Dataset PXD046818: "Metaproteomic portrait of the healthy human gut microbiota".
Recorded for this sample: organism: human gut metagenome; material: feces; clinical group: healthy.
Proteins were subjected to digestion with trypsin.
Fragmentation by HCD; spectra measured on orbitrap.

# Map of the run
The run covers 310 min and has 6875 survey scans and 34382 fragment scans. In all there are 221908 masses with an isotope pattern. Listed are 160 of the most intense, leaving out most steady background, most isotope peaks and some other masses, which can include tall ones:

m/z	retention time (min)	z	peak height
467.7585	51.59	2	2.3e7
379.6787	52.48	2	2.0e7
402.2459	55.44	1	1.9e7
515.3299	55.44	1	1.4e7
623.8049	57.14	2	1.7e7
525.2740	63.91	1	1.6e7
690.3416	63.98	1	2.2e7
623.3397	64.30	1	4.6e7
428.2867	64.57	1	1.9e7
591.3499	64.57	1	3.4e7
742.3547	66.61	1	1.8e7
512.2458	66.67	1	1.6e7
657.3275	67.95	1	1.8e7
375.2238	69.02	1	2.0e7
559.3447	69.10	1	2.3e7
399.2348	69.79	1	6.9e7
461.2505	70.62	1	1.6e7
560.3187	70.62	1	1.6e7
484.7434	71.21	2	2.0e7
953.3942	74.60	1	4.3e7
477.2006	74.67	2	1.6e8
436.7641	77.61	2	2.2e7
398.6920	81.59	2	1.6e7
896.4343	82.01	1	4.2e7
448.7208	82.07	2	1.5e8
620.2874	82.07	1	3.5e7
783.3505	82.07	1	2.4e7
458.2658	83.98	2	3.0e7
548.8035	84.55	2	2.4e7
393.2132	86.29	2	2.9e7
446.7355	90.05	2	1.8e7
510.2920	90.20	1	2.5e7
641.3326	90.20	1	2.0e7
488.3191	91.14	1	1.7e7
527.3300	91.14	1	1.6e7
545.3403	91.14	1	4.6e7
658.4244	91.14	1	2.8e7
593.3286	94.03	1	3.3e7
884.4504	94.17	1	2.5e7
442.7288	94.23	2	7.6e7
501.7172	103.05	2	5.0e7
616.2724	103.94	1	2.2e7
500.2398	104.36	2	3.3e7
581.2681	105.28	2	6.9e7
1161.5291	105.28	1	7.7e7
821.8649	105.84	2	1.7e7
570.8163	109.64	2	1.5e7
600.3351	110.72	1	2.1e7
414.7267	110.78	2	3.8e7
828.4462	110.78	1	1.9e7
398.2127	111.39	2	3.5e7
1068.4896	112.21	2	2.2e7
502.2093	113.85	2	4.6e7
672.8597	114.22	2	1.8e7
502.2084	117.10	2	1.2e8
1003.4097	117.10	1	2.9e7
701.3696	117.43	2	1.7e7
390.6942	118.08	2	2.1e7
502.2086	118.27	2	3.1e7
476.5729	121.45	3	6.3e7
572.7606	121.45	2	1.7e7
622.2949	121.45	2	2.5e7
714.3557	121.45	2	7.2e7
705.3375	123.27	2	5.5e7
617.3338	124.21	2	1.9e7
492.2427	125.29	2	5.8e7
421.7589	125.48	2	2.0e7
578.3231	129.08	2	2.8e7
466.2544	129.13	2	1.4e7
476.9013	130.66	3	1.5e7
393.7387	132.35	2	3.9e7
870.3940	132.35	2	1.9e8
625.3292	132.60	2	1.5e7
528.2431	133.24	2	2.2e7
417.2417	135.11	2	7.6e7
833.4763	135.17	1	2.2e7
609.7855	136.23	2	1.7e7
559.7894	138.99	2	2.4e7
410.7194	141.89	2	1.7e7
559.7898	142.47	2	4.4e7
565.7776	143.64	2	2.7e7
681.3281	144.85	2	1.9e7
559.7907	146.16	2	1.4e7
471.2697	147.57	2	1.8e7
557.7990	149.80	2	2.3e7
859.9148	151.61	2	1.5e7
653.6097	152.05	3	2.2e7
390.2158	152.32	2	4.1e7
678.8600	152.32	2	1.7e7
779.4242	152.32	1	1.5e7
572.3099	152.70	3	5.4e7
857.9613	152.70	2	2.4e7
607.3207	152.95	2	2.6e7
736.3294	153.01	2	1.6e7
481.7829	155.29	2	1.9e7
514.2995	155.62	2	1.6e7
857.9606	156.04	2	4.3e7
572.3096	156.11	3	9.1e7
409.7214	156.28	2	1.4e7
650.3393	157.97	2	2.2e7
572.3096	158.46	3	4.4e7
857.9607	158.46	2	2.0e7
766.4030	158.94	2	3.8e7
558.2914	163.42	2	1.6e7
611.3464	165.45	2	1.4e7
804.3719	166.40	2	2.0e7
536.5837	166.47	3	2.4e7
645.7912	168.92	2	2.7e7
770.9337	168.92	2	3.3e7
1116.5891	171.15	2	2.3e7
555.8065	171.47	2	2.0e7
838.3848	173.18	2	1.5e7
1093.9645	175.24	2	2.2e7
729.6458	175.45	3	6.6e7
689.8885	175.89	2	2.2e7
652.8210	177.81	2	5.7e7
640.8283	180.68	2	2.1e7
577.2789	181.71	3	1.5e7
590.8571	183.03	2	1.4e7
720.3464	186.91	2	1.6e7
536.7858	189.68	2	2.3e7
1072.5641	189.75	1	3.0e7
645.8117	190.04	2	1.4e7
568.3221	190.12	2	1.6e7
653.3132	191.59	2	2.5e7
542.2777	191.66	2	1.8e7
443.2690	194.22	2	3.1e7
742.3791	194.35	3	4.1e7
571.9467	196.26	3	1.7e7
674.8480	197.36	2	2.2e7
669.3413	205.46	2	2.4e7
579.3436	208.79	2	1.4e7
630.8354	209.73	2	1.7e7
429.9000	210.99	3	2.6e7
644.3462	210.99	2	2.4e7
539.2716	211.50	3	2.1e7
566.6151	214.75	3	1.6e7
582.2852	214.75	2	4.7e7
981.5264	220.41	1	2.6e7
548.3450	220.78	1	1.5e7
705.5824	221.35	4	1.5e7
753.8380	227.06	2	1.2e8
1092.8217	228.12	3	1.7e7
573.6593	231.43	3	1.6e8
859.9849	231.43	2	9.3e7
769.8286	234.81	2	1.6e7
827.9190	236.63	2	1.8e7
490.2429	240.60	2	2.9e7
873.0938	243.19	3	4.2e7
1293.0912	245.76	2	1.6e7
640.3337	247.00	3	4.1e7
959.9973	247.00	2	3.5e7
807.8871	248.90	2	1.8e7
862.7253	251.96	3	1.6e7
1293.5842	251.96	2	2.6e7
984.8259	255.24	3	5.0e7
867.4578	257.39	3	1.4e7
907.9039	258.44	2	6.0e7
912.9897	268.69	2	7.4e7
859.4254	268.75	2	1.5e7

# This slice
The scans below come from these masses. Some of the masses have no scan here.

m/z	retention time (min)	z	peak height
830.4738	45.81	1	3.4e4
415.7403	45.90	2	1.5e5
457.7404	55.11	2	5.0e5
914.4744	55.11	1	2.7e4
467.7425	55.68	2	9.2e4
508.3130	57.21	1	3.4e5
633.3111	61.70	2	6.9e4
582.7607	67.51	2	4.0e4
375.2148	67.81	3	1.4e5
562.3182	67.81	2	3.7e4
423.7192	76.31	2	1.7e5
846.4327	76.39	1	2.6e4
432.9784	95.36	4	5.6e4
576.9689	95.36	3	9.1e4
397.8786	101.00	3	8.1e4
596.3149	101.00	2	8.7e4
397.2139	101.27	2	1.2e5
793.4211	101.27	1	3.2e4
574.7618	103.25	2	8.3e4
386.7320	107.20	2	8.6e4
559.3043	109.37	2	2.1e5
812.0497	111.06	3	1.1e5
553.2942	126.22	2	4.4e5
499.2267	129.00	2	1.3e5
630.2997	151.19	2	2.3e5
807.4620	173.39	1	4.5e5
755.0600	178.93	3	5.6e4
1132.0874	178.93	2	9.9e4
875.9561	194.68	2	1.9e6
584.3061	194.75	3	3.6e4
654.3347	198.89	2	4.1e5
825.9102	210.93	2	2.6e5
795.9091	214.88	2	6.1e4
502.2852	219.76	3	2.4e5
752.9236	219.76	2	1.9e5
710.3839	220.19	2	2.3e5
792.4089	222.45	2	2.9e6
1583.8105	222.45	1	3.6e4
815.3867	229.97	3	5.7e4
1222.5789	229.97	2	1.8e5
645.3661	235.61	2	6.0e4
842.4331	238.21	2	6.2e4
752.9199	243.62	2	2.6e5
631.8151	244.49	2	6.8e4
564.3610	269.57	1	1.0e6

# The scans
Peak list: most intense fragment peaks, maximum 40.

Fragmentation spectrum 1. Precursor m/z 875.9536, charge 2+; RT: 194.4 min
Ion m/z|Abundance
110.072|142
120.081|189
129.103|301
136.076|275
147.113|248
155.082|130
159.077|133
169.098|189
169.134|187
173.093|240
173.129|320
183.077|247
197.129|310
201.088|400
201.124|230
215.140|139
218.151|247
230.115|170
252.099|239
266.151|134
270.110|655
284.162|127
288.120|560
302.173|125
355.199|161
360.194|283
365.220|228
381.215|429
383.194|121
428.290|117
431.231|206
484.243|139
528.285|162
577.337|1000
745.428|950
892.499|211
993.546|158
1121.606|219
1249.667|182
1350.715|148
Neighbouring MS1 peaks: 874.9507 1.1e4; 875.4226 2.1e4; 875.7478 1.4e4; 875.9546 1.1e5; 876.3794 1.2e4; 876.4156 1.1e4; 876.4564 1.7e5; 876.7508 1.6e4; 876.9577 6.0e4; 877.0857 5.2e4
Proposed sequence: EASLTGAGATFPAPVYAK
Match confidence: very strong, 99%
Not ruled out: none
What each peak is: y1 (147.113), y2 (218.151), y3 (381.215), y5 (577.337), y7 (745.428), y8 (892.499), y9 (993.546), y11 (1121.606), y13 (1249.667), y14 (1350.715), b2 (201.088), b3 (288.120), y1-H2O (129.103), y2-NH3 (201.124), b2-H2O (183.077), b3-H2O (270.110), b4-H2O (383.194), b5-H2O (484.243), a2 (173.093), int AS (159.077), int PA (169.098), int PV-CO (169.134), int PV (197.129), int LT (215.140), int TGA (230.115), int PAP (266.151), int SLT-H2O (284.162), int SLT (302.173), int PVY (360.194), int PAPV (365.220), int APVY (431.231), int PAPVY (528.285), imm. F (120.081), imm. Y (136.076)

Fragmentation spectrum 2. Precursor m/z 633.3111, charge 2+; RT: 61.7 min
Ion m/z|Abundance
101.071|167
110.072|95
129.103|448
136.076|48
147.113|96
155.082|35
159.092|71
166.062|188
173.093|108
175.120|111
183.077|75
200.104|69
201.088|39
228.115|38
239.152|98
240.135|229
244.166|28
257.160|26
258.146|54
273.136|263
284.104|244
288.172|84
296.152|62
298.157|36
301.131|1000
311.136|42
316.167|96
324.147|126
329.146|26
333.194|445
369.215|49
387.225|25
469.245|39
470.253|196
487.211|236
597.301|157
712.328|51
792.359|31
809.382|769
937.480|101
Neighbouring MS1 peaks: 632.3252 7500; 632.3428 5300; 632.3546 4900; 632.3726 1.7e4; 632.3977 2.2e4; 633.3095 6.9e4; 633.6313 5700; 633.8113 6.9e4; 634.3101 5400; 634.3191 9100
Proposed sequence: EAQKPDTASYR
Match confidence: very strong, 99%
Not ruled out: none
What each peak is: y1 (175.120), y5 (597.301), y6 (712.328), y7 (809.382), y8 (937.480), y8(2+) (469.245), b2 (201.088), b3 (329.146), y7-NH3 (792.359), b2-H2O (183.077), b3-H2O (311.136), a2 (173.093), imm. Q (101.071), imm. Y (136.076)

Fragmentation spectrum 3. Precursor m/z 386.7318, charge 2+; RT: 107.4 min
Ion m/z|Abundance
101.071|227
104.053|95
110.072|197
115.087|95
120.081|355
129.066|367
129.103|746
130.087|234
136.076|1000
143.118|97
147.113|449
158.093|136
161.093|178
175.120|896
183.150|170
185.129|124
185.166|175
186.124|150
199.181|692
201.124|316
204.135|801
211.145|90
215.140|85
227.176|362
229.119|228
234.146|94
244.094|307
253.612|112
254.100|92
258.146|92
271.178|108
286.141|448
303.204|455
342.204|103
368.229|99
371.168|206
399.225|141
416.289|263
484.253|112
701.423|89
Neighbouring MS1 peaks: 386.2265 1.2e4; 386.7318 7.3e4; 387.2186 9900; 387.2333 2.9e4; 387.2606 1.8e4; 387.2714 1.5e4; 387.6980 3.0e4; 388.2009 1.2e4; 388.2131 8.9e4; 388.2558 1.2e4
Proposed sequence: QDIIVGK
Match confidence: very strong, 99%
Not ruled out: none
What each peak is: y1 (147.113), y2 (204.135), y3 (303.204), y4 (416.289), b2 (244.094), y1-H2O (129.103), y1-NH3 (130.087), y2-H2O (186.124), a1 (101.071), int DII (342.204)

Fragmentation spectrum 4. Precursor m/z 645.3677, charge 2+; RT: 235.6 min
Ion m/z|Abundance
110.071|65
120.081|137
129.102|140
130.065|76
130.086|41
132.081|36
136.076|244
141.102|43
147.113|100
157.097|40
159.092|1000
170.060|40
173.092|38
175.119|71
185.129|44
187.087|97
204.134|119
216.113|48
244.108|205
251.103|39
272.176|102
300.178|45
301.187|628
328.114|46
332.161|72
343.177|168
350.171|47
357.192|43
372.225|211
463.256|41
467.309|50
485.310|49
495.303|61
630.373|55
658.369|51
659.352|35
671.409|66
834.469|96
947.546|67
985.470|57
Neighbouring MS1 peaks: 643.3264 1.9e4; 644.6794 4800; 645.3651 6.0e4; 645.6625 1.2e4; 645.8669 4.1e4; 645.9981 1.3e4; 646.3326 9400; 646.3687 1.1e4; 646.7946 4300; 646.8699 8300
Proposed sequence: VGWLYSVIAPGK
Match confidence: very strong, 99%
Not ruled out: none
What each peak is: y1 (147.113), y2 (204.134), y3 (301.187), y4 (372.225), y5 (485.310), y7 (671.409), y8 (834.469), b2 (157.097), b3 (343.177), y1-NH3 (130.086), a2 (129.102), int IA (185.129), int GW-CO (216.113), int GW (244.108), int YS (251.103), int YSV-H2O (332.161), int YSV (350.171), int GWL (357.192), int LYSV (463.256), imm. Y (136.076), imm. W (159.092)

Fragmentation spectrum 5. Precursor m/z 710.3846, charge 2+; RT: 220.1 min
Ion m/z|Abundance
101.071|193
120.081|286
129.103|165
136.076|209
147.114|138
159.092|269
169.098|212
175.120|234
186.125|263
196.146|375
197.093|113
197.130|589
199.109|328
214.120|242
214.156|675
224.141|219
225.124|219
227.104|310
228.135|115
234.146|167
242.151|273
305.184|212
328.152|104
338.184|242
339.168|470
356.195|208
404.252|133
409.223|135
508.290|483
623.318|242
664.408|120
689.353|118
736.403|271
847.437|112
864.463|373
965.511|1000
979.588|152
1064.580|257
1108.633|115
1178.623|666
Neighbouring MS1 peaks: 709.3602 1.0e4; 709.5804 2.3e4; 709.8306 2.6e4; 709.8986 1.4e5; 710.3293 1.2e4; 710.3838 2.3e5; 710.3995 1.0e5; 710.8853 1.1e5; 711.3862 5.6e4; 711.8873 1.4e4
Proposed sequence: QLNVTQLDVFSR
Match confidence: very strong, 99%
Not ruled out: none
What each peak is: y1 (175.120), y3 (409.223), y4 (508.290), y5 (623.318), y6 (736.403), y7 (864.463), y8 (965.511), y9 (1064.580), y10 (1178.623), b2 (242.151), b3 (356.195), y7-NH3 (847.437), b2-H2O (224.141), b2-NH3 (225.124), b3-H2O (338.184), b3-NH3 (339.168), a1 (101.071), a2 (214.156), int LN (228.135), imm. F (120.081)
Probable co-eluting peptide: VNPETTLFLVASK [z=2] - y1 (147.114), b2 (214.120), y2 (234.146), y3 (305.184), y4 (404.252), y6 (664.408), y9 (979.588), y10 (1108.633)

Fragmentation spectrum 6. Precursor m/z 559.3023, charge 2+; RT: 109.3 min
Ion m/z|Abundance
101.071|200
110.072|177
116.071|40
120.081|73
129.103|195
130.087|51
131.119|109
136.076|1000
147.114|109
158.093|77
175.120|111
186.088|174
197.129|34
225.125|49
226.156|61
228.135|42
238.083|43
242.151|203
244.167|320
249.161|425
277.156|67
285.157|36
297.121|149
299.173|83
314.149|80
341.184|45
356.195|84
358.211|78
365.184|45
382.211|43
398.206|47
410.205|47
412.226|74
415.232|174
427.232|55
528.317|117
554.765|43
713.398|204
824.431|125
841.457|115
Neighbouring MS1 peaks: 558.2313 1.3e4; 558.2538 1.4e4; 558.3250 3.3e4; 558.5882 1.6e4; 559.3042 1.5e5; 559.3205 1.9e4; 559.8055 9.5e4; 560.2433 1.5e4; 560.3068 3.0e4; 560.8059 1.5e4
Proposed sequence: YLQGQLGNPK
Match confidence: very strong, 99%
Not ruled out: none
What each peak is: y1 (147.114), y2 (244.167), y3 (358.211), y4 (415.232), y5 (528.317), y7 (713.398), y8 (841.457), b2 (277.156), y1-H2O (129.103), y1-NH3 (130.087), y2-H2O (226.156), y3-NH3 (341.184), y4-NH3 (398.206), y8-NH3 (824.431), a2 (249.161), int QG-CO (158.093), int QG (186.088), int LQ (242.151), int LGN (285.157), int LQG (299.173), int QGQ (314.149), int GQLG (356.195), int LGNP (382.211), int LQGQ (427.232), imm. Q (101.071), imm. Y (136.076)

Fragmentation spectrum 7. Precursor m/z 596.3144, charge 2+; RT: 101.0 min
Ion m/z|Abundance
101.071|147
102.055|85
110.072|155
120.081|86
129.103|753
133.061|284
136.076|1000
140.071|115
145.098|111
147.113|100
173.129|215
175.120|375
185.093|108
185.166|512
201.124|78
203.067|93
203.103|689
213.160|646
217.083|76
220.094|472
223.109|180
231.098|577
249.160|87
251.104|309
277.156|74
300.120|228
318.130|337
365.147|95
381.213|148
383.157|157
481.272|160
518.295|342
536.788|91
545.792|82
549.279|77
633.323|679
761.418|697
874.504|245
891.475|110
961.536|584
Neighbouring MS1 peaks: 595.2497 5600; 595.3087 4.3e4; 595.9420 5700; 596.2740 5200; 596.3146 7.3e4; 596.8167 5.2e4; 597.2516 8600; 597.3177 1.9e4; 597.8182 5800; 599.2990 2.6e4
Proposed sequence: TESLKETVER
Match confidence: very strong, 99%
Not ruled out: none
What each peak is: y1 (175.120), y5 (633.323), y6 (761.418), y6(2+) (381.213), y7 (874.504), y8 (961.536), y8(2+) (481.272), y9(2+) (545.792), b2 (231.098), b3 (318.130), y9-H2O(2+) (536.788), b3-H2O (300.120), a2 (203.103), int SL-CO (173.129), int SL (201.124), int ES (217.083), imm. E (102.055)

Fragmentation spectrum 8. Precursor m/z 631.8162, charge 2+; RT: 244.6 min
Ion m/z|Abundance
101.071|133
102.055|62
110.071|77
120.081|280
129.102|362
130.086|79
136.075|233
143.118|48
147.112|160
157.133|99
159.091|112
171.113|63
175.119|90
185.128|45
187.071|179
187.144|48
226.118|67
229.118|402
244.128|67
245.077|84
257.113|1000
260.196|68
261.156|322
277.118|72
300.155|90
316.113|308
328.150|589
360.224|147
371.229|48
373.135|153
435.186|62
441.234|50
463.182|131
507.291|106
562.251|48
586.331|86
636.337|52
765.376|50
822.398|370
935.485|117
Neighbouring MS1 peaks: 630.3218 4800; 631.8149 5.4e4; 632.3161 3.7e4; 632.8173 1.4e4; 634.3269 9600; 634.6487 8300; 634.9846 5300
Proposed sequence: [Formyl]-DIALGEEFVNK
Match confidence: strong, 85%
Not ruled out: none
What each peak is: y1 (147.112), y2 (261.156), y3 (360.224), y4 (507.291), y5 (636.337), y6 (765.376), y7 (822.398), y8 (935.485), b2 (257.113), b3 (328.150), b4 (441.234), y1-H2O (129.102), y1-NH3 (130.086), y2-NH3 (244.128), a2 (229.118), a3 (300.155), int LG-CO (143.118), int IA-CO (157.133), int LG (171.113), int IA (185.128), int GE (187.071), int EF (277.118), int GEE (316.113), int GEEF (463.182), imm. E (102.055), imm. F (120.081)

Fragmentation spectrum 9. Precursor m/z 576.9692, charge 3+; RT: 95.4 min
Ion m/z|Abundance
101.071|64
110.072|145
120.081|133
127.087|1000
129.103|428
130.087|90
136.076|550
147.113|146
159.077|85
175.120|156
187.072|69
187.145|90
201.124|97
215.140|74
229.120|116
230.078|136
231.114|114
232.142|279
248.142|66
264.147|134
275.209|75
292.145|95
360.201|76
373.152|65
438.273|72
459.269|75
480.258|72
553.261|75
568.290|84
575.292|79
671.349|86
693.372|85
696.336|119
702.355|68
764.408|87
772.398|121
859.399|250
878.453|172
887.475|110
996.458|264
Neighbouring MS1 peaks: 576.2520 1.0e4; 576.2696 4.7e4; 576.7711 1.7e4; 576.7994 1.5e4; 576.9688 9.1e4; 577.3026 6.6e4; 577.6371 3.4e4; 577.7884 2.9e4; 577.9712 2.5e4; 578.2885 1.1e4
Proposed sequence: TLRENGTYNEIYKK
Match confidence: strong, 90%
Not ruled out: none
What each peak is: y1 (147.113), y2 (275.209), y3 (438.273), b2 (215.140), b6 (671.349), b7 (772.398), y1-H2O (129.103), y1-NH3 (130.087), a2 (187.145), imm. Y (136.076)

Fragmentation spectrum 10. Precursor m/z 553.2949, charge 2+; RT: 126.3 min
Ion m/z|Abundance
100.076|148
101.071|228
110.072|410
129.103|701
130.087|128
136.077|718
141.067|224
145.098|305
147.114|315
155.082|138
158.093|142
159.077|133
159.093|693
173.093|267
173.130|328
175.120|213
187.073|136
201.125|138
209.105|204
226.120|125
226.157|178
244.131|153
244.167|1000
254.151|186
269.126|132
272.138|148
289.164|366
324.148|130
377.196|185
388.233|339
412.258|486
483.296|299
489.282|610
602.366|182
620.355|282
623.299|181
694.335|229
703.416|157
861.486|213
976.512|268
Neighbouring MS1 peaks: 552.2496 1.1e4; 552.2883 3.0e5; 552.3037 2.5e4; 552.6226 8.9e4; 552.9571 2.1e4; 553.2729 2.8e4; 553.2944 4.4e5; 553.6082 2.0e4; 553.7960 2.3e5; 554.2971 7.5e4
Proposed sequence: ADLWHAPAPK
Match confidence: very strong, 99%
Not ruled out: none
What each peak is: y1 (147.114), y2 (244.167), y4 (412.258), y5 (483.296), y6 (620.355), b2 (187.073), b5 (623.299), b6 (694.335), y1-H2O (129.103), y1-NH3 (130.087), y2-H2O (226.157), a2 (159.077), int HAPA (377.196), imm. H (110.072), imm. W (159.093)

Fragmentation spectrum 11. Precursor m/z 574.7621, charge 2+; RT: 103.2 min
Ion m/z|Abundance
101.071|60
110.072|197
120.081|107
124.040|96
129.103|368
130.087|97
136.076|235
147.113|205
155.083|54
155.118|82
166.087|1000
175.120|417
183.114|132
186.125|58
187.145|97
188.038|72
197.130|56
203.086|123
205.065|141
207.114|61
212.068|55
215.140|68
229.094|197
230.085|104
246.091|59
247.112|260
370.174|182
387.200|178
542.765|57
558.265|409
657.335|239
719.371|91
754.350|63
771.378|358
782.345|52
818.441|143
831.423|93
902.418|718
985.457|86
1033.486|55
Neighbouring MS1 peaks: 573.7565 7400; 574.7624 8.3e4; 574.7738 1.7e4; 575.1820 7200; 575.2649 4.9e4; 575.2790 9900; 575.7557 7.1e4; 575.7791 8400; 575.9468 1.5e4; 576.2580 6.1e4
Proposed sequence: VM[Oxidation]MNVGNPDR
Match confidence: very strong, 99%
Not ruled out: none
What each peak is: y1 (175.120), y3 (387.200), y5 (558.265), y6 (657.335), y7 (771.378), y8 (902.418), b2 (247.112), y3-NH3 (370.174), y7-NH3 (754.350), y9-CH4SO (985.457), b2-CH4SO (183.114), prec-CH4SO(2+) (542.765)

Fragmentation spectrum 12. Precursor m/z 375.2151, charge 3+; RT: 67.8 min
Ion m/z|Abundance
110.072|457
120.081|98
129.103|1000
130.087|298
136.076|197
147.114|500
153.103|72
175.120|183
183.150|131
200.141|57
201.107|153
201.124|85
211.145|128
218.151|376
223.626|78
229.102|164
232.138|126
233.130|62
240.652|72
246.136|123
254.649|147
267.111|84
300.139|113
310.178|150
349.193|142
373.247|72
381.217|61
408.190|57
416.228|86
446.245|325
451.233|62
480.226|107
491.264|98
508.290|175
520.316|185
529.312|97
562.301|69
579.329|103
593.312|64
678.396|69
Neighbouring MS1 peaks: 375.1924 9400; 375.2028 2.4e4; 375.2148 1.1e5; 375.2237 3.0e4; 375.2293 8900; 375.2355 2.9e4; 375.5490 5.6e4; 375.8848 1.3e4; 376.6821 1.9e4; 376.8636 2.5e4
Proposed sequence: KLEHAVPMAK
Match confidence: very strong, 99%
Not ruled out: none
What each peak is: y1 (147.114), y2 (218.151), y3 (349.193), y4 (446.245), y4(2+) (223.626), b4 (508.290), b4(2+) (254.649), b5 (579.329), b6 (678.396), y1-H2O (129.103), y1-NH3 (130.087), y2-H2O (200.141), y2-NH3 (201.124), b4-NH3 (491.264), b4-NH3(2+) (246.136), b5-NH3 (562.301), int PM-CO (201.107), int PM (229.102), int EH (267.111), int PMA (300.139), int LEHA (451.233), imm. H (110.072)

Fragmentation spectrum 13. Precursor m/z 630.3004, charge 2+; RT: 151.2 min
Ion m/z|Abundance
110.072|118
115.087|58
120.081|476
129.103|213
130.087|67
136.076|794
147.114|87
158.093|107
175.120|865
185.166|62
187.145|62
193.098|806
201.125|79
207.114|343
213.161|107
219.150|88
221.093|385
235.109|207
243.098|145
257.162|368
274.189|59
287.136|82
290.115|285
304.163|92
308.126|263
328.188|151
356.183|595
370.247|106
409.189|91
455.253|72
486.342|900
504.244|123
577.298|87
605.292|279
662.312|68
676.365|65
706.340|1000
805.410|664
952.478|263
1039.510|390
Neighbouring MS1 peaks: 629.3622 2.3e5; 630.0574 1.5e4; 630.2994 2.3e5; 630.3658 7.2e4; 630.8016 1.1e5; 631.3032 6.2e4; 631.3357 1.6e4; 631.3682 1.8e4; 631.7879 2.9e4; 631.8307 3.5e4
Proposed sequence: GYSFVTTAERE
Match confidence: very strong, 99%
Not ruled out: none
What each peak is: y2 (304.163), y4 (504.244), y5 (605.292), y6 (706.340), y7 (805.410), y8 (952.478), y9 (1039.510), b2 (221.093), b3 (308.126), y2-NH3 (287.136), b3-H2O (290.115), a2 (193.098), int VT (201.125), int SF-CO (207.114), int SF (235.109), imm. F (120.081), imm. Y (136.076)

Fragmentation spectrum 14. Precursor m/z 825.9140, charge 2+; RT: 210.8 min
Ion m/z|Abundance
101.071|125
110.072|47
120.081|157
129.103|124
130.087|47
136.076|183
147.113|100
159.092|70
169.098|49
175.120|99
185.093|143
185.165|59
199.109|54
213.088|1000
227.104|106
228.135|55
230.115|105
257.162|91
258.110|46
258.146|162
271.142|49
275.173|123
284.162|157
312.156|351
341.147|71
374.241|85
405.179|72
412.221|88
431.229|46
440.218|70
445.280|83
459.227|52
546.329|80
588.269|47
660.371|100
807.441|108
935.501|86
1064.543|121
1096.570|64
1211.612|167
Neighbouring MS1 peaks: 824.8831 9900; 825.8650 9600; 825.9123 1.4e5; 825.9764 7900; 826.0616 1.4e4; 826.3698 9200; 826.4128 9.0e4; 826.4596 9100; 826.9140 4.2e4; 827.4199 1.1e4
Proposed sequence: GAPDVFEQFNTAVQK
Match confidence: very strong, 99%
Not ruled out: none
What each peak is: y1 (147.113), y2 (275.173), y3 (374.241), y4 (445.280), y5 (546.329), y6 (660.371), y7 (807.441), y8 (935.501), y9 (1064.543), y10 (1211.612), b4 (341.147), b5 (440.218), y1-H2O (129.103), y1-NH3 (130.087), y2-H2O (257.162), y2-NH3 (258.146), a2 (101.071), a5 (412.221), int PDV (312.156), int FEQ (405.179), int PDVF (459.227), int PDVFE (588.269), imm. F (120.081)

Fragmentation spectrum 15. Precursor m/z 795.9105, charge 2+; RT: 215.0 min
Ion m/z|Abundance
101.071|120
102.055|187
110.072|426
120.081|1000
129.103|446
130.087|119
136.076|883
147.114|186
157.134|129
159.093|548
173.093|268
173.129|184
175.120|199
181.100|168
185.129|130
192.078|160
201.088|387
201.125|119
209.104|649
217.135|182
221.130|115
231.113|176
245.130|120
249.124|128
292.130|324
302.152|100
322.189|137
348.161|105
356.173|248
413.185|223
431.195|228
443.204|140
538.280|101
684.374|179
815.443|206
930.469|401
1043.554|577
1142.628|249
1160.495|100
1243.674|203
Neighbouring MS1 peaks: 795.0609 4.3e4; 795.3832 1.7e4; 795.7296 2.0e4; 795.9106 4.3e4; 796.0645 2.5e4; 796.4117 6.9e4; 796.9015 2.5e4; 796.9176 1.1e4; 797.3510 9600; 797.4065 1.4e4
Proposed sequence: EAFTVIDQNRDGII
Match confidence: strong, 90%
Not ruled out: none
What each peak is: y7 (815.443), y8 (930.469), y9 (1043.554), y10 (1142.628), y11 (1243.674), b2 (201.088), b3 (348.161), b4-H2O (431.195), a1 (102.055), a2 (173.093), int NRDG (443.204), imm. Q (101.071), imm. F (120.081)

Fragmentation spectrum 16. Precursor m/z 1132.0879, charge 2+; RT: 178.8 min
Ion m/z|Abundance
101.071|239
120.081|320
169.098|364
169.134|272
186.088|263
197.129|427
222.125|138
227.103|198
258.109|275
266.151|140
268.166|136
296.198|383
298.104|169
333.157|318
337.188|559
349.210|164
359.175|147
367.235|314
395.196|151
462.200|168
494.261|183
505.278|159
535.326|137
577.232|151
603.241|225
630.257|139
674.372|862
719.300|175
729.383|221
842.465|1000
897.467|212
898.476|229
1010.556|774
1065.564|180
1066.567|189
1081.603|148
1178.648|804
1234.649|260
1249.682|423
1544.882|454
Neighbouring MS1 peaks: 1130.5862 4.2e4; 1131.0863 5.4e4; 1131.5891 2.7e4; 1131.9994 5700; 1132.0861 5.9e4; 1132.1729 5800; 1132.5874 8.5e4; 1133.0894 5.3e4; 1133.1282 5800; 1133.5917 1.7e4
Proposed sequence: FGQEDAAPVVAPAPAPAPEVTTK
Match confidence: very strong, 99%
Not ruled out: none
What each peak is: y3 (349.210), y6 (674.372), y8 (842.465), y10 (1010.556), y11 (1081.603), y12 (1178.648), y13 (1249.682), y16 (1544.882), b3 (333.157), b4 (462.200), b5 (577.232), b7 (719.300), b6-H2O (630.257), int AP (169.098), int PV-CO (169.134), int GQ (186.088), int PV (197.129), int PE (227.103), int QE (258.109), int PAP (266.151), int APV (268.166), int PVV (296.198), int APAP (337.188), int APVV (367.235), int PAPE (395.196), int PAPEV (494.261), int PAPAPA (505.278), int PVVAPA (535.326), imm. Q (101.071), imm. F (120.081)

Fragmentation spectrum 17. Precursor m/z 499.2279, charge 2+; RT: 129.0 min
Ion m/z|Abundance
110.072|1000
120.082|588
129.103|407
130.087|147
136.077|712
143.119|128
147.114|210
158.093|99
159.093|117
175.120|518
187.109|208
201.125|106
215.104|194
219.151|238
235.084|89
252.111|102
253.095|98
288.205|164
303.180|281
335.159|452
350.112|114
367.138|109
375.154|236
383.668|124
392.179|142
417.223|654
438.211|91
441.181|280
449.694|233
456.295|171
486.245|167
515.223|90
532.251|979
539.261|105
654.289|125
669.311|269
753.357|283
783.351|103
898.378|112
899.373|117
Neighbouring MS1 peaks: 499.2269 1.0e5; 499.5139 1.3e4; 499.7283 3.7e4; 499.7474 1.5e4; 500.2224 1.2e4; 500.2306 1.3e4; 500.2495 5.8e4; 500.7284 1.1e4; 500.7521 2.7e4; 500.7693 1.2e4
Proposed sequence: VDNHDNQR
Match confidence: very strong, 99%
Not ruled out: none
What each peak is: y1 (175.120), y2 (303.180), y3 (417.223), y4 (532.251), y5 (669.311), y5(2+) (335.159), y6 (783.351), y6(2+) (392.179), y7 (898.378), y7(2+) (449.694), b2 (215.104), y1-NH3 (158.093), y4-NH3 (515.223), y6-NH3(2+) (383.668), y7-NH3(2+) (441.181), a2 (187.109), int NH (252.111), int HD (253.095), int DNH (367.138), imm. H (110.072), y7 iso1 (899.373)

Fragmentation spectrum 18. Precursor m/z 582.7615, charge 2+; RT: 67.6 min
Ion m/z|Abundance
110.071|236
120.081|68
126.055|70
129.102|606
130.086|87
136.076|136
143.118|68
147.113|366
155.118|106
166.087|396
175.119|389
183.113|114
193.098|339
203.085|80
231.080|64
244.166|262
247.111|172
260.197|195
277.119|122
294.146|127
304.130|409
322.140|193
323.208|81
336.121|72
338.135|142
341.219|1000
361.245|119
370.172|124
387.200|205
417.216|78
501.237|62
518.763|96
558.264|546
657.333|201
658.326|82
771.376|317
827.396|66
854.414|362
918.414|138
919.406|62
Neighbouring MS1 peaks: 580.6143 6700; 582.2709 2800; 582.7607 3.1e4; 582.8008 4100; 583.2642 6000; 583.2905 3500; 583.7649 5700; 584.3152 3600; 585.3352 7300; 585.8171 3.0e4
Relative to scan 11, the neutral mass is about 16.00 Da heavier. The peaks in common include scan 11's b2, y1, y3, y5, y6 and y7. Shifted by that mass: that scan's y8 to 918.414.
Proposed sequence: VM[Oxidation]M[Oxidation]NVGNPDR
Match confidence: very strong, 99%
Not ruled out: none
What each peak is: y1 (175.119), y3 (387.200), y4 (501.237), y5 (558.264), y6 (657.333), y7 (771.376), y8 (918.414), b2 (247.111), y3-NH3 (370.172), y8-CH4SO (854.414), b2-CH4SO (183.113)

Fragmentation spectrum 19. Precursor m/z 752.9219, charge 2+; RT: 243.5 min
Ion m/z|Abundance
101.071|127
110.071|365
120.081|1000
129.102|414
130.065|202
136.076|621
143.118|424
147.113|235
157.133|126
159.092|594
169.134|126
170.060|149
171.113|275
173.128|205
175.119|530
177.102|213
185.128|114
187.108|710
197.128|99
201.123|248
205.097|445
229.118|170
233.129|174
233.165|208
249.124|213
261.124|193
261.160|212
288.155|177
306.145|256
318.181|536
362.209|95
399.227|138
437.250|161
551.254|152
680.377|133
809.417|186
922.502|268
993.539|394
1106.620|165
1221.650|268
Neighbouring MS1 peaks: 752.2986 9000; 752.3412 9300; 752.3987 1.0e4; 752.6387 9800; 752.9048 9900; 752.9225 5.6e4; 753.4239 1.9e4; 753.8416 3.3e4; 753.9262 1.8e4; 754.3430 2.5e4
Proposed sequence: GLLDLALEKDYVR
Match confidence: very strong, 99%
Not ruled out: none
What each peak is: y1 (175.119), y3 (437.250), y5 (680.377), y6 (809.417), y7 (922.502), y8 (993.539), y9 (1106.620), y10 (1221.650), b2 (171.113), b4 (399.227), a2 (143.118), imm. Y (136.076)

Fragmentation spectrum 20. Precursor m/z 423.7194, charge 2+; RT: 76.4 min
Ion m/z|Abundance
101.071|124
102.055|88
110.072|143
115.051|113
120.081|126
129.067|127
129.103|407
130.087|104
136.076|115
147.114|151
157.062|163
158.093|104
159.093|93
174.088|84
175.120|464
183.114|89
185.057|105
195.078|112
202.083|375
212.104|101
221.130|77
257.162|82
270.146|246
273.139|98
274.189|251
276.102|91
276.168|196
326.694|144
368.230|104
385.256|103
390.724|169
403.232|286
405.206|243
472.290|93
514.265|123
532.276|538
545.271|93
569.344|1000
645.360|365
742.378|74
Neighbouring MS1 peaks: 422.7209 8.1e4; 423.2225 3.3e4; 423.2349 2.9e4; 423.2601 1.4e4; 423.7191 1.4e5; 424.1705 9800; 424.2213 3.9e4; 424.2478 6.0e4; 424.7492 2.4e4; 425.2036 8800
Proposed sequence: SNIEEVR
Match confidence: strong, 90%
Not ruled out: none
What each peak is: y1 (175.120), y2 (274.189), y3 (403.232), y4 (532.276), y5 (645.360), b2 (202.083), y1-NH3 (158.093), y2-NH3 (257.162), y4-H2O (514.265), y6-NH3 (742.378), b2-NH3 (185.057), a2 (174.088), imm. E (102.055)

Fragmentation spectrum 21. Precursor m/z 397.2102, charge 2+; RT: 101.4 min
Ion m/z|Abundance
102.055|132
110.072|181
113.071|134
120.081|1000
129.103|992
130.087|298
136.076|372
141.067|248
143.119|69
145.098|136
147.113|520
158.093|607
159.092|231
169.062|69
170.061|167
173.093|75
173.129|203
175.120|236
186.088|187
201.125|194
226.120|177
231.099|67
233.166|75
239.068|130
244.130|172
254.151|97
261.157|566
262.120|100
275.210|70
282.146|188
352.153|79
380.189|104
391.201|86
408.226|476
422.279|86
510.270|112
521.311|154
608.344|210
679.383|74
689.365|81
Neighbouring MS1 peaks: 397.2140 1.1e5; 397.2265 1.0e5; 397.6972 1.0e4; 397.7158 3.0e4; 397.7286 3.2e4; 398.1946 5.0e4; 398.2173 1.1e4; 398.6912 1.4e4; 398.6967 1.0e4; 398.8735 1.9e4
Proposed sequence: NASLFNK
Match confidence: strong, 90%
Not ruled out: none
What each peak is: y1 (147.113), y2 (261.157), y3 (408.226), y4 (521.311), y5 (608.344), y6 (679.383), b2 (186.088), y1-H2O (129.103), y1-NH3 (130.087), y2-NH3 (244.130), y3-NH3 (391.201), b2-NH3 (169.062), a2 (158.093), int SL-CO (173.129), int SL (201.125), int FN (262.120), imm. F (120.081)

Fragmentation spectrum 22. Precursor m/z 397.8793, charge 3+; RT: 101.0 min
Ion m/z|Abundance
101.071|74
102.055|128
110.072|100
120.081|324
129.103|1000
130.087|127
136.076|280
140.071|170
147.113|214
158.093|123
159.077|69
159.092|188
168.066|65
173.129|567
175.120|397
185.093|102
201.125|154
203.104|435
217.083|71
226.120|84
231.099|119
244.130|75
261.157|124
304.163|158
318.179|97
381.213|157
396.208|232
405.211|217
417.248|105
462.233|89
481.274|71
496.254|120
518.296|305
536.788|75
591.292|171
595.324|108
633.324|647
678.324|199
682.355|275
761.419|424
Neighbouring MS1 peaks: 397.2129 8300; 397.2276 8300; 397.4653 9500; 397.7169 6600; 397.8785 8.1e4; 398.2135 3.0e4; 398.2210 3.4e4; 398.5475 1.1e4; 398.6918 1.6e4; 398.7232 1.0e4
Same neutral mass as scan 7, in a different charge state and at about the same time. Recurring here: that scan's b2, y1, y5, y6, y6(2+) and y8(2+).
Proposed sequence: TESLKETVER
Match confidence: very strong, 99%
Not ruled out: none
What each peak is: y1 (175.120), y2 (304.163), y5 (633.324), y6 (761.419), y6(2+) (381.213), y8(2+) (481.274), b2 (231.099), y1-NH3 (158.093), y4-NH3(2+) (244.130), y9-H2O(2+) (536.788), a2 (203.104), imm. E (102.055)

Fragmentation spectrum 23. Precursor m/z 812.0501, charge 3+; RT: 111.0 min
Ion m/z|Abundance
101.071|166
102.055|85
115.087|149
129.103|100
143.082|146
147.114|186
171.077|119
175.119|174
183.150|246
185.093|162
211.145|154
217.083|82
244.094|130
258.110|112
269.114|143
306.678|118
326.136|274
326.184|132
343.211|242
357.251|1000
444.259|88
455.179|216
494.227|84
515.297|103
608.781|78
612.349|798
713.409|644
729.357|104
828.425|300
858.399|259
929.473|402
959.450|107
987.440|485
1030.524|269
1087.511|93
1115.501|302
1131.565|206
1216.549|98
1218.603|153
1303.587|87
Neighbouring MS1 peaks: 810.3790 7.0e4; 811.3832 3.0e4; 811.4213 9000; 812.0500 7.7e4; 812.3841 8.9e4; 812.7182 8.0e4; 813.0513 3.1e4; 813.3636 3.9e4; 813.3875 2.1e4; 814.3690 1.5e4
Proposed sequence: AADIRSDEEQTSTTTDTPATPAR
Match confidence: very strong, 99%
Not ruled out: none
What each peak is: y1 (175.119), y3 (343.211), y4 (444.259), y5 (515.297), y6 (612.349), y6(2+) (306.678), y8 (828.425), y9 (929.473), y10 (1030.524), y11 (1131.565), y12 (1218.603), b2 (143.082), b3 (258.110), b7 (729.357), b8 (858.399), b9 (987.440), b9(2+) (494.227), b10 (1115.501), b11 (1216.549), b11(2+) (608.781), b12 (1303.587), y3-NH3 (326.184), a2 (115.087), a9 (959.450), a10 (1087.511), int TD (217.083), imm. Q (101.071), imm. E (102.055)

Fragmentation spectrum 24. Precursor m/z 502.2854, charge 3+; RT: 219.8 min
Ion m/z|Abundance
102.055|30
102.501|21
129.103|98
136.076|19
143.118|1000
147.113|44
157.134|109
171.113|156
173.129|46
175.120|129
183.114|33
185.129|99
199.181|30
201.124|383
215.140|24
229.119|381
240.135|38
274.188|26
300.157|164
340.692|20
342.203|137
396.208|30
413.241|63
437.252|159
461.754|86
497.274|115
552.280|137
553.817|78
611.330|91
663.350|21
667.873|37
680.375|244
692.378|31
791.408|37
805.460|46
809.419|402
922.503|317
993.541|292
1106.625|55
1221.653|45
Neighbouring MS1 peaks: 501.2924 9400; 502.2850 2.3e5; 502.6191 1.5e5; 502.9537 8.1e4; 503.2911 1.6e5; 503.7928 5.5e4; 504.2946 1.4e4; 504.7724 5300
The same neutral mass as scan 19, at another charge, but 24 min earlier. Shared peaks include scan 19's y1, y3, y5, y6, y7, y8, y9 and y10.
Proposed sequence: GLLDLALEKDYVR
Match confidence: very strong, 99%
Not ruled out: none
What each peak is: y1 (175.120), y2 (274.188), y3 (437.252), y4 (552.280), y5 (680.375), y5(2+) (340.692), y6 (809.419), y7 (922.503), y7(2+) (461.754), y8 (993.541), y8(2+) (497.274), y9 (1106.625), y9(2+) (553.817), y10 (1221.653), y10(2+) (611.330), y11(2+) (667.873), b2 (171.113), y5-NH3 (663.350), y6-H2O (791.408), y6-H2O(2+) (396.208), a2 (143.118), int LA-CO (157.134), int LA (185.129), int LD-CO (201.124), int LD (229.119), int DLA (300.157), int LLD (342.203), int LDLA (413.241), imm. E (102.055), imm. Y (136.076)

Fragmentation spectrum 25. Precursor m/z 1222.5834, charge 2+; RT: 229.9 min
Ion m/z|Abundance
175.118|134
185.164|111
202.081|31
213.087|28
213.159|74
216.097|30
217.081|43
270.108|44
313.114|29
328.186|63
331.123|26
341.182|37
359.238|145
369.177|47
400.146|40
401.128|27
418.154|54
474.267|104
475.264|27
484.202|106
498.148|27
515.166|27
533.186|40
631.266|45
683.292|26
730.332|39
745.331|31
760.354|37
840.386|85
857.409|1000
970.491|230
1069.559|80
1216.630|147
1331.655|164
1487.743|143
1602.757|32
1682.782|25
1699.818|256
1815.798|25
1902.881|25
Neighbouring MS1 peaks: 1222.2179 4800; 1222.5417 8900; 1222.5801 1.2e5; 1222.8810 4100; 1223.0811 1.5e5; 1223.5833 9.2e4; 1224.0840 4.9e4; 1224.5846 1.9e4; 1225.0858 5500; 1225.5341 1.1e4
Proposed sequence: IVDTNSDPDGVDFVIPGNDDAIR
Match confidence: very strong, 99%
Not ruled out: none
What each peak is: y1 (175.118), y3 (359.238), y4 (474.267), y7 (760.354), y8 (857.409), y9 (970.491), y10 (1069.559), y11 (1216.630), y12 (1331.655), y14 (1487.743), y15 (1602.757), y16 (1699.818), b2 (213.159), b3 (328.186), b7 (745.331), y8-NH3 (840.386), y16-NH3 (1682.782), a2 (185.164), int NS (202.081), int DP (213.087), int TN (216.097), int DT (217.081), int PDG (270.108), int DTN-H2O (313.114), int DTN (331.123), int PDGV (369.177), int DTNS (418.154), int PDGVD (484.202), int PDGVDF (631.266)

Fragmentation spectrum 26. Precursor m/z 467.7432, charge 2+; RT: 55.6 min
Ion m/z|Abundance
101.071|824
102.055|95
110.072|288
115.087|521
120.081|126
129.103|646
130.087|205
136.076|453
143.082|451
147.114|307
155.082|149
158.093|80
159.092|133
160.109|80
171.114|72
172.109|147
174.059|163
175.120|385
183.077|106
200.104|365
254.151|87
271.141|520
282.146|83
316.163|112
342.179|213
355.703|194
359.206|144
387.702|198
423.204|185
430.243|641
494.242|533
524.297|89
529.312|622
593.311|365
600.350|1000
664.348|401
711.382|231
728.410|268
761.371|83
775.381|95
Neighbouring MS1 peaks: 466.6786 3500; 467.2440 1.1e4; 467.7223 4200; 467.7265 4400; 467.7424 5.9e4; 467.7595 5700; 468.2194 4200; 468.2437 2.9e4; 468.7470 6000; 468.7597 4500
Proposed sequence: AAQAVATM[Oxidation]R
Match confidence: strong, 95%
Not ruled out: none
What each peak is: y1 (175.120), y3 (423.204), y4 (494.242), y5 (593.311), y6 (664.348), b2 (143.082), b3 (271.141), b4 (342.179), y1-NH3 (158.093), y3-CH4SO (359.206), y4-CH4SO (430.243), y5-CH4SO (529.312), y6-CH4SO (600.350), y7-CH4SO (728.410), y7-NH3 (775.381), y7-H2O(2+) (387.702), a2 (115.087), imm. Q (101.071)

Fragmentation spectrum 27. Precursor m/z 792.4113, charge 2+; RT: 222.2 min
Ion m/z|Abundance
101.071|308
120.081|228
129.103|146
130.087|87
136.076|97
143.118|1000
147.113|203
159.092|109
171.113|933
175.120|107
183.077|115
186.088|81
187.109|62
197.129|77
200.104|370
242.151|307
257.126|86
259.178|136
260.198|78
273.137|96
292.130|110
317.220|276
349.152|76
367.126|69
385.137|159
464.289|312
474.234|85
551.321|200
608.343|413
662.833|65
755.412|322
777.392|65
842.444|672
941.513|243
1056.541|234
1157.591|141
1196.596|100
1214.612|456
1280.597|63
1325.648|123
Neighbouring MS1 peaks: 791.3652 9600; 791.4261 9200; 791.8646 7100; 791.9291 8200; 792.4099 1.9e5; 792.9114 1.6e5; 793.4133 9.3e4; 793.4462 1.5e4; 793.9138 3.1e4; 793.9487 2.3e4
Proposed sequence: GLAQGTDVSFGSFGLK
Match confidence: very strong, 99%
Not ruled out: none
What each peak is: y1 (147.113), y2 (260.198), y3 (317.220), y4 (464.289), y5 (551.321), y6 (608.343), y7 (755.412), y8 (842.444), y9 (941.513), y10 (1056.541), y11 (1157.591), y12 (1214.612), b2 (171.113), b3 (242.151), y1-H2O (129.103), y1-NH3 (130.087), y12-H2O (1196.596), y13-NH3 (1325.648), y13-H2O(2+) (662.833), a2 (143.118), int QG (186.088), int VS (187.109), int AQ (200.104), int AQG (257.126), int SFG (292.130), int GSFG (349.152), imm. Q (101.071), imm. F (120.081)

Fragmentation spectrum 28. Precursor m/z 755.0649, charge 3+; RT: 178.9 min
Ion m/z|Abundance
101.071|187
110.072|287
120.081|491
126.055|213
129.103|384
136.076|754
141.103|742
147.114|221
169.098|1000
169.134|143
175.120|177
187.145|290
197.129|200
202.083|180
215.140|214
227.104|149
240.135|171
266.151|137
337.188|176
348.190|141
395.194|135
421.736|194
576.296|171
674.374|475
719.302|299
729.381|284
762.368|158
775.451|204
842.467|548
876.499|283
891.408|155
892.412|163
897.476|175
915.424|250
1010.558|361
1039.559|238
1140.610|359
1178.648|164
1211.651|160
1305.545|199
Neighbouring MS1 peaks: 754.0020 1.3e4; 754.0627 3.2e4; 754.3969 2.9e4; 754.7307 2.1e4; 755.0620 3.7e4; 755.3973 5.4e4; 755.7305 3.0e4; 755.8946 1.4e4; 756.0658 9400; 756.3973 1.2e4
The same neutral mass as scan 16, at another charge and at about the same time. Shared peaks include that scan's b7, y6, y8, y10 and y12.
Proposed sequence: FGQEDAAPVVAPAPAPAPEVTTK
Match confidence: strong, 90%
Not ruled out: none
What each peak is: y1 (147.114), y6 (674.374), y8 (842.467), y8(2+) (421.736), y10 (1010.558), y12 (1178.648), b7 (719.302), b9 (915.424), y1-H2O (129.103), int AAP (240.135), int PAP (266.151), int APAP (337.188), int PAPE (395.194), imm. Q (101.071), imm. F (120.081)

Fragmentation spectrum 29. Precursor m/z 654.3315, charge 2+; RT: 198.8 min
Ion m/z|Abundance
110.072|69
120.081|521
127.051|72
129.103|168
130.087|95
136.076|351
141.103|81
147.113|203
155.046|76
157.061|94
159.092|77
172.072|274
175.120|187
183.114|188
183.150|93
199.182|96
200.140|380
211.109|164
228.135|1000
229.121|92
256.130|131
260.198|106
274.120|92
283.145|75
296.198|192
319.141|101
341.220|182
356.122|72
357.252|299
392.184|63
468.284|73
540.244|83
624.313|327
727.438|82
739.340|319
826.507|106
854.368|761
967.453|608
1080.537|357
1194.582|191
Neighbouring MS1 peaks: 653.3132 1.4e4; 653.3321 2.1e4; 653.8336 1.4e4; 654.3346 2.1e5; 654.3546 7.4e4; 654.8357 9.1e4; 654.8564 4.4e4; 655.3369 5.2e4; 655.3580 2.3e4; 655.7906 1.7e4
Proposed sequence: INLLDDNSFTR
Match confidence: very strong, 99%
Not ruled out: none
What each peak is: y1 (175.120), y5 (624.313), y6 (739.340), y7 (854.368), y8 (967.453), y9 (1080.537), y10 (1194.582), b2 (228.135), b3 (341.220), b2-NH3 (211.109), a2 (200.140), int LD (229.121), imm. F (120.081)

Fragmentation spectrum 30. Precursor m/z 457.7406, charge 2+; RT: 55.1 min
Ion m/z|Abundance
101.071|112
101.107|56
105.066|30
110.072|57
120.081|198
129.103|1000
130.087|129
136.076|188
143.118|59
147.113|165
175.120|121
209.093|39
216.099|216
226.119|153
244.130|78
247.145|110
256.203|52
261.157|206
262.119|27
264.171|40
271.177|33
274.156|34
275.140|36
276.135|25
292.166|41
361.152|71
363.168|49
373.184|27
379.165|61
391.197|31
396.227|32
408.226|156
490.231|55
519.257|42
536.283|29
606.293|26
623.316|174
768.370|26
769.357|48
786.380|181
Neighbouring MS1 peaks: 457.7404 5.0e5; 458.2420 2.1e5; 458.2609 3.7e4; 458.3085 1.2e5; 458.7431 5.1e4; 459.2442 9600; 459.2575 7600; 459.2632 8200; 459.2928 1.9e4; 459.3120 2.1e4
Proposed sequence: KYSQFNK
Match confidence: very strong, 99%
Not ruled out: none
What each peak is: y1 (147.113), y2 (261.157), y3 (408.226), y4 (536.283), y5 (623.316), y6 (786.380), b2 (292.166), b6 (768.370), y1-H2O (129.103), y1-NH3 (130.087), y2-NH3 (244.130), y3-NH3 (391.197), y4-NH3 (519.257), y5-NH3 (606.293), y6-NH3 (769.357), b2-H2O (274.156), b2-NH3 (275.140), b4-NH3 (490.231), a1 (101.107), a2 (264.171), int SQ (216.099), int FN (262.119), int QF (276.135), int YSQ-H2O (361.152), int SQF (363.168), int YSQ (379.165), imm. Q (101.071), imm. F (120.081), imm. Y (136.076)

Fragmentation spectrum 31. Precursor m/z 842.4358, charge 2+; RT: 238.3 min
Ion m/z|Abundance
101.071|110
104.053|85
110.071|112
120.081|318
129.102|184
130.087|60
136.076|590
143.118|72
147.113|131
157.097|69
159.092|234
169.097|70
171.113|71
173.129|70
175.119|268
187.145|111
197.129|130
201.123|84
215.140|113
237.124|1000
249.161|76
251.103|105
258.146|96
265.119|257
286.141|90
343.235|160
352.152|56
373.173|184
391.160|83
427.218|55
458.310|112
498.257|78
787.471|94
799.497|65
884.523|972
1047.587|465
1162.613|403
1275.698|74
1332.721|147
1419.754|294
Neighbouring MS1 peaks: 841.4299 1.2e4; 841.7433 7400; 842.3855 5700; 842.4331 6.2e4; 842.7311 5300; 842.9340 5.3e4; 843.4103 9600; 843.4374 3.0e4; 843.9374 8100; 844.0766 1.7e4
Proposed sequence: TYSGLDYPSLEAVIR
Match confidence: very strong, 99%
Not ruled out: none
What each peak is: y1 (175.119), y4 (458.310), y7 (787.471), y8 (884.523), y9 (1047.587), y10 (1162.613), y11 (1275.698), y12 (1332.721), y13 (1419.754), b2 (265.119), b3 (352.152), b4-H2O (391.160), a2 (237.124), int GL-CO (143.118), int GL (171.113), int SL-CO (173.129), int SL (201.123), int YS (251.103), int SGL (258.146), int GLD (286.141), int SGLD (373.173), int PSLE (427.218), int PSLEA (498.257), imm. Y (136.076)

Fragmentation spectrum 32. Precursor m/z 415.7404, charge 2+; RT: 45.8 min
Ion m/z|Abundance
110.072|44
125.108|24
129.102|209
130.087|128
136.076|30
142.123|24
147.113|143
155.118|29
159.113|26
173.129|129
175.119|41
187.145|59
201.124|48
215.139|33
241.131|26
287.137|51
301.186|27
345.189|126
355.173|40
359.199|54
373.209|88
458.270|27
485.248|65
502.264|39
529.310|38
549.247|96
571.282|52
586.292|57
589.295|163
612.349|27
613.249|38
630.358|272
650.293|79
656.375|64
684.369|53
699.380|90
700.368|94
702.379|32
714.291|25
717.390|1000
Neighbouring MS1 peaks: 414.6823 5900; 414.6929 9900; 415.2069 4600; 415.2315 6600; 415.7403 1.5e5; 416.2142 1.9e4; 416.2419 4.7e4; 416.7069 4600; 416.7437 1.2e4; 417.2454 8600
Proposed sequence: LSTRPEK
Match confidence: very strong, 99%
Not ruled out: none
What each peak is: y1 (147.113), y3 (373.209), y4 (529.310), y5 (630.358), y6 (717.390), y6(2+) (359.199), b2 (201.124), b4 (458.270), b6 (684.369), y1-H2O (129.102), y1-NH3 (130.087), y5-H2O (612.349), y6-H2O (699.380), y6-NH3 (700.368), a2 (173.129), a6 (656.375), int STR (345.189)

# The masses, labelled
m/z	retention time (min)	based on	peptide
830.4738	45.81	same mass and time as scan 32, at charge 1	LSTRPEK
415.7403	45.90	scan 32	LSTRPEK
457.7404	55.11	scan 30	KYSQFNK
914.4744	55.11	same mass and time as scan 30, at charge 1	KYSQFNK
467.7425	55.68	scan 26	AAQAVATM[Oxidation]R
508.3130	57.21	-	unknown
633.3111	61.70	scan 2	EAQKPDTASYR
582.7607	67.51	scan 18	VM[Oxidation]M[Oxidation]NVGNPDR
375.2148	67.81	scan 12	KLEHAVPMAK
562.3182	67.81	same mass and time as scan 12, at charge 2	KLEHAVPMAK
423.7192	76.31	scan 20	SNIEEVR
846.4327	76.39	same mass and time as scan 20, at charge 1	SNIEEVR
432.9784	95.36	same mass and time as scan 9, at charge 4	TLRENGTYNEIYKK
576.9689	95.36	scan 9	TLRENGTYNEIYKK
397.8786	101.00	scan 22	TESLKETVER
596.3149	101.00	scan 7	TESLKETVER
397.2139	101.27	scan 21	NASLFNK
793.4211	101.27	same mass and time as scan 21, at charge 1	NASLFNK
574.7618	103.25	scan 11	VM[Oxidation]MNVGNPDR
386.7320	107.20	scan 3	QDIIVGK
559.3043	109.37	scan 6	YLQGQLGNPK
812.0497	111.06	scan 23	AADIRSDEEQTSTTTDTPATPAR
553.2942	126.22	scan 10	ADLWHAPAPK
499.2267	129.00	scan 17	VDNHDNQR
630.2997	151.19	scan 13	GYSFVTTAERE
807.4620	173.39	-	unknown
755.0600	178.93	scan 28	FGQEDAAPVVAPAPAPAPEVTTK
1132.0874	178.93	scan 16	FGQEDAAPVVAPAPAPAPEVTTK
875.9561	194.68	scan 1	EASLTGAGATFPAPVYAK
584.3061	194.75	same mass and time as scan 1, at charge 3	EASLTGAGATFPAPVYAK
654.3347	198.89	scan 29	INLLDDNSFTR
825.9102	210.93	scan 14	GAPDVFEQFNTAVQK
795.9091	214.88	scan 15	EAFTVIDQNRDGII
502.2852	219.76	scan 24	GLLDLALEKDYVR
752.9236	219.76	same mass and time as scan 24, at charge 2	GLLDLALEKDYVR
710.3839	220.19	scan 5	QLNVTQLDVFSR
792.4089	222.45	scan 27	GLAQGTDVSFGSFGLK
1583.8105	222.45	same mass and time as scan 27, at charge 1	GLAQGTDVSFGSFGLK
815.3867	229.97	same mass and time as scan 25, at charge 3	IVDTNSDPDGVDFVIPGNDDAIR
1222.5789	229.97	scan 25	IVDTNSDPDGVDFVIPGNDDAIR
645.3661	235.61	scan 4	VGWLYSVIAPGK
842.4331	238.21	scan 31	TYSGLDYPSLEAVIR
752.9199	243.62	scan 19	GLLDLALEKDYVR
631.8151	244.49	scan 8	[Formyl]-DIALGEEFVNK
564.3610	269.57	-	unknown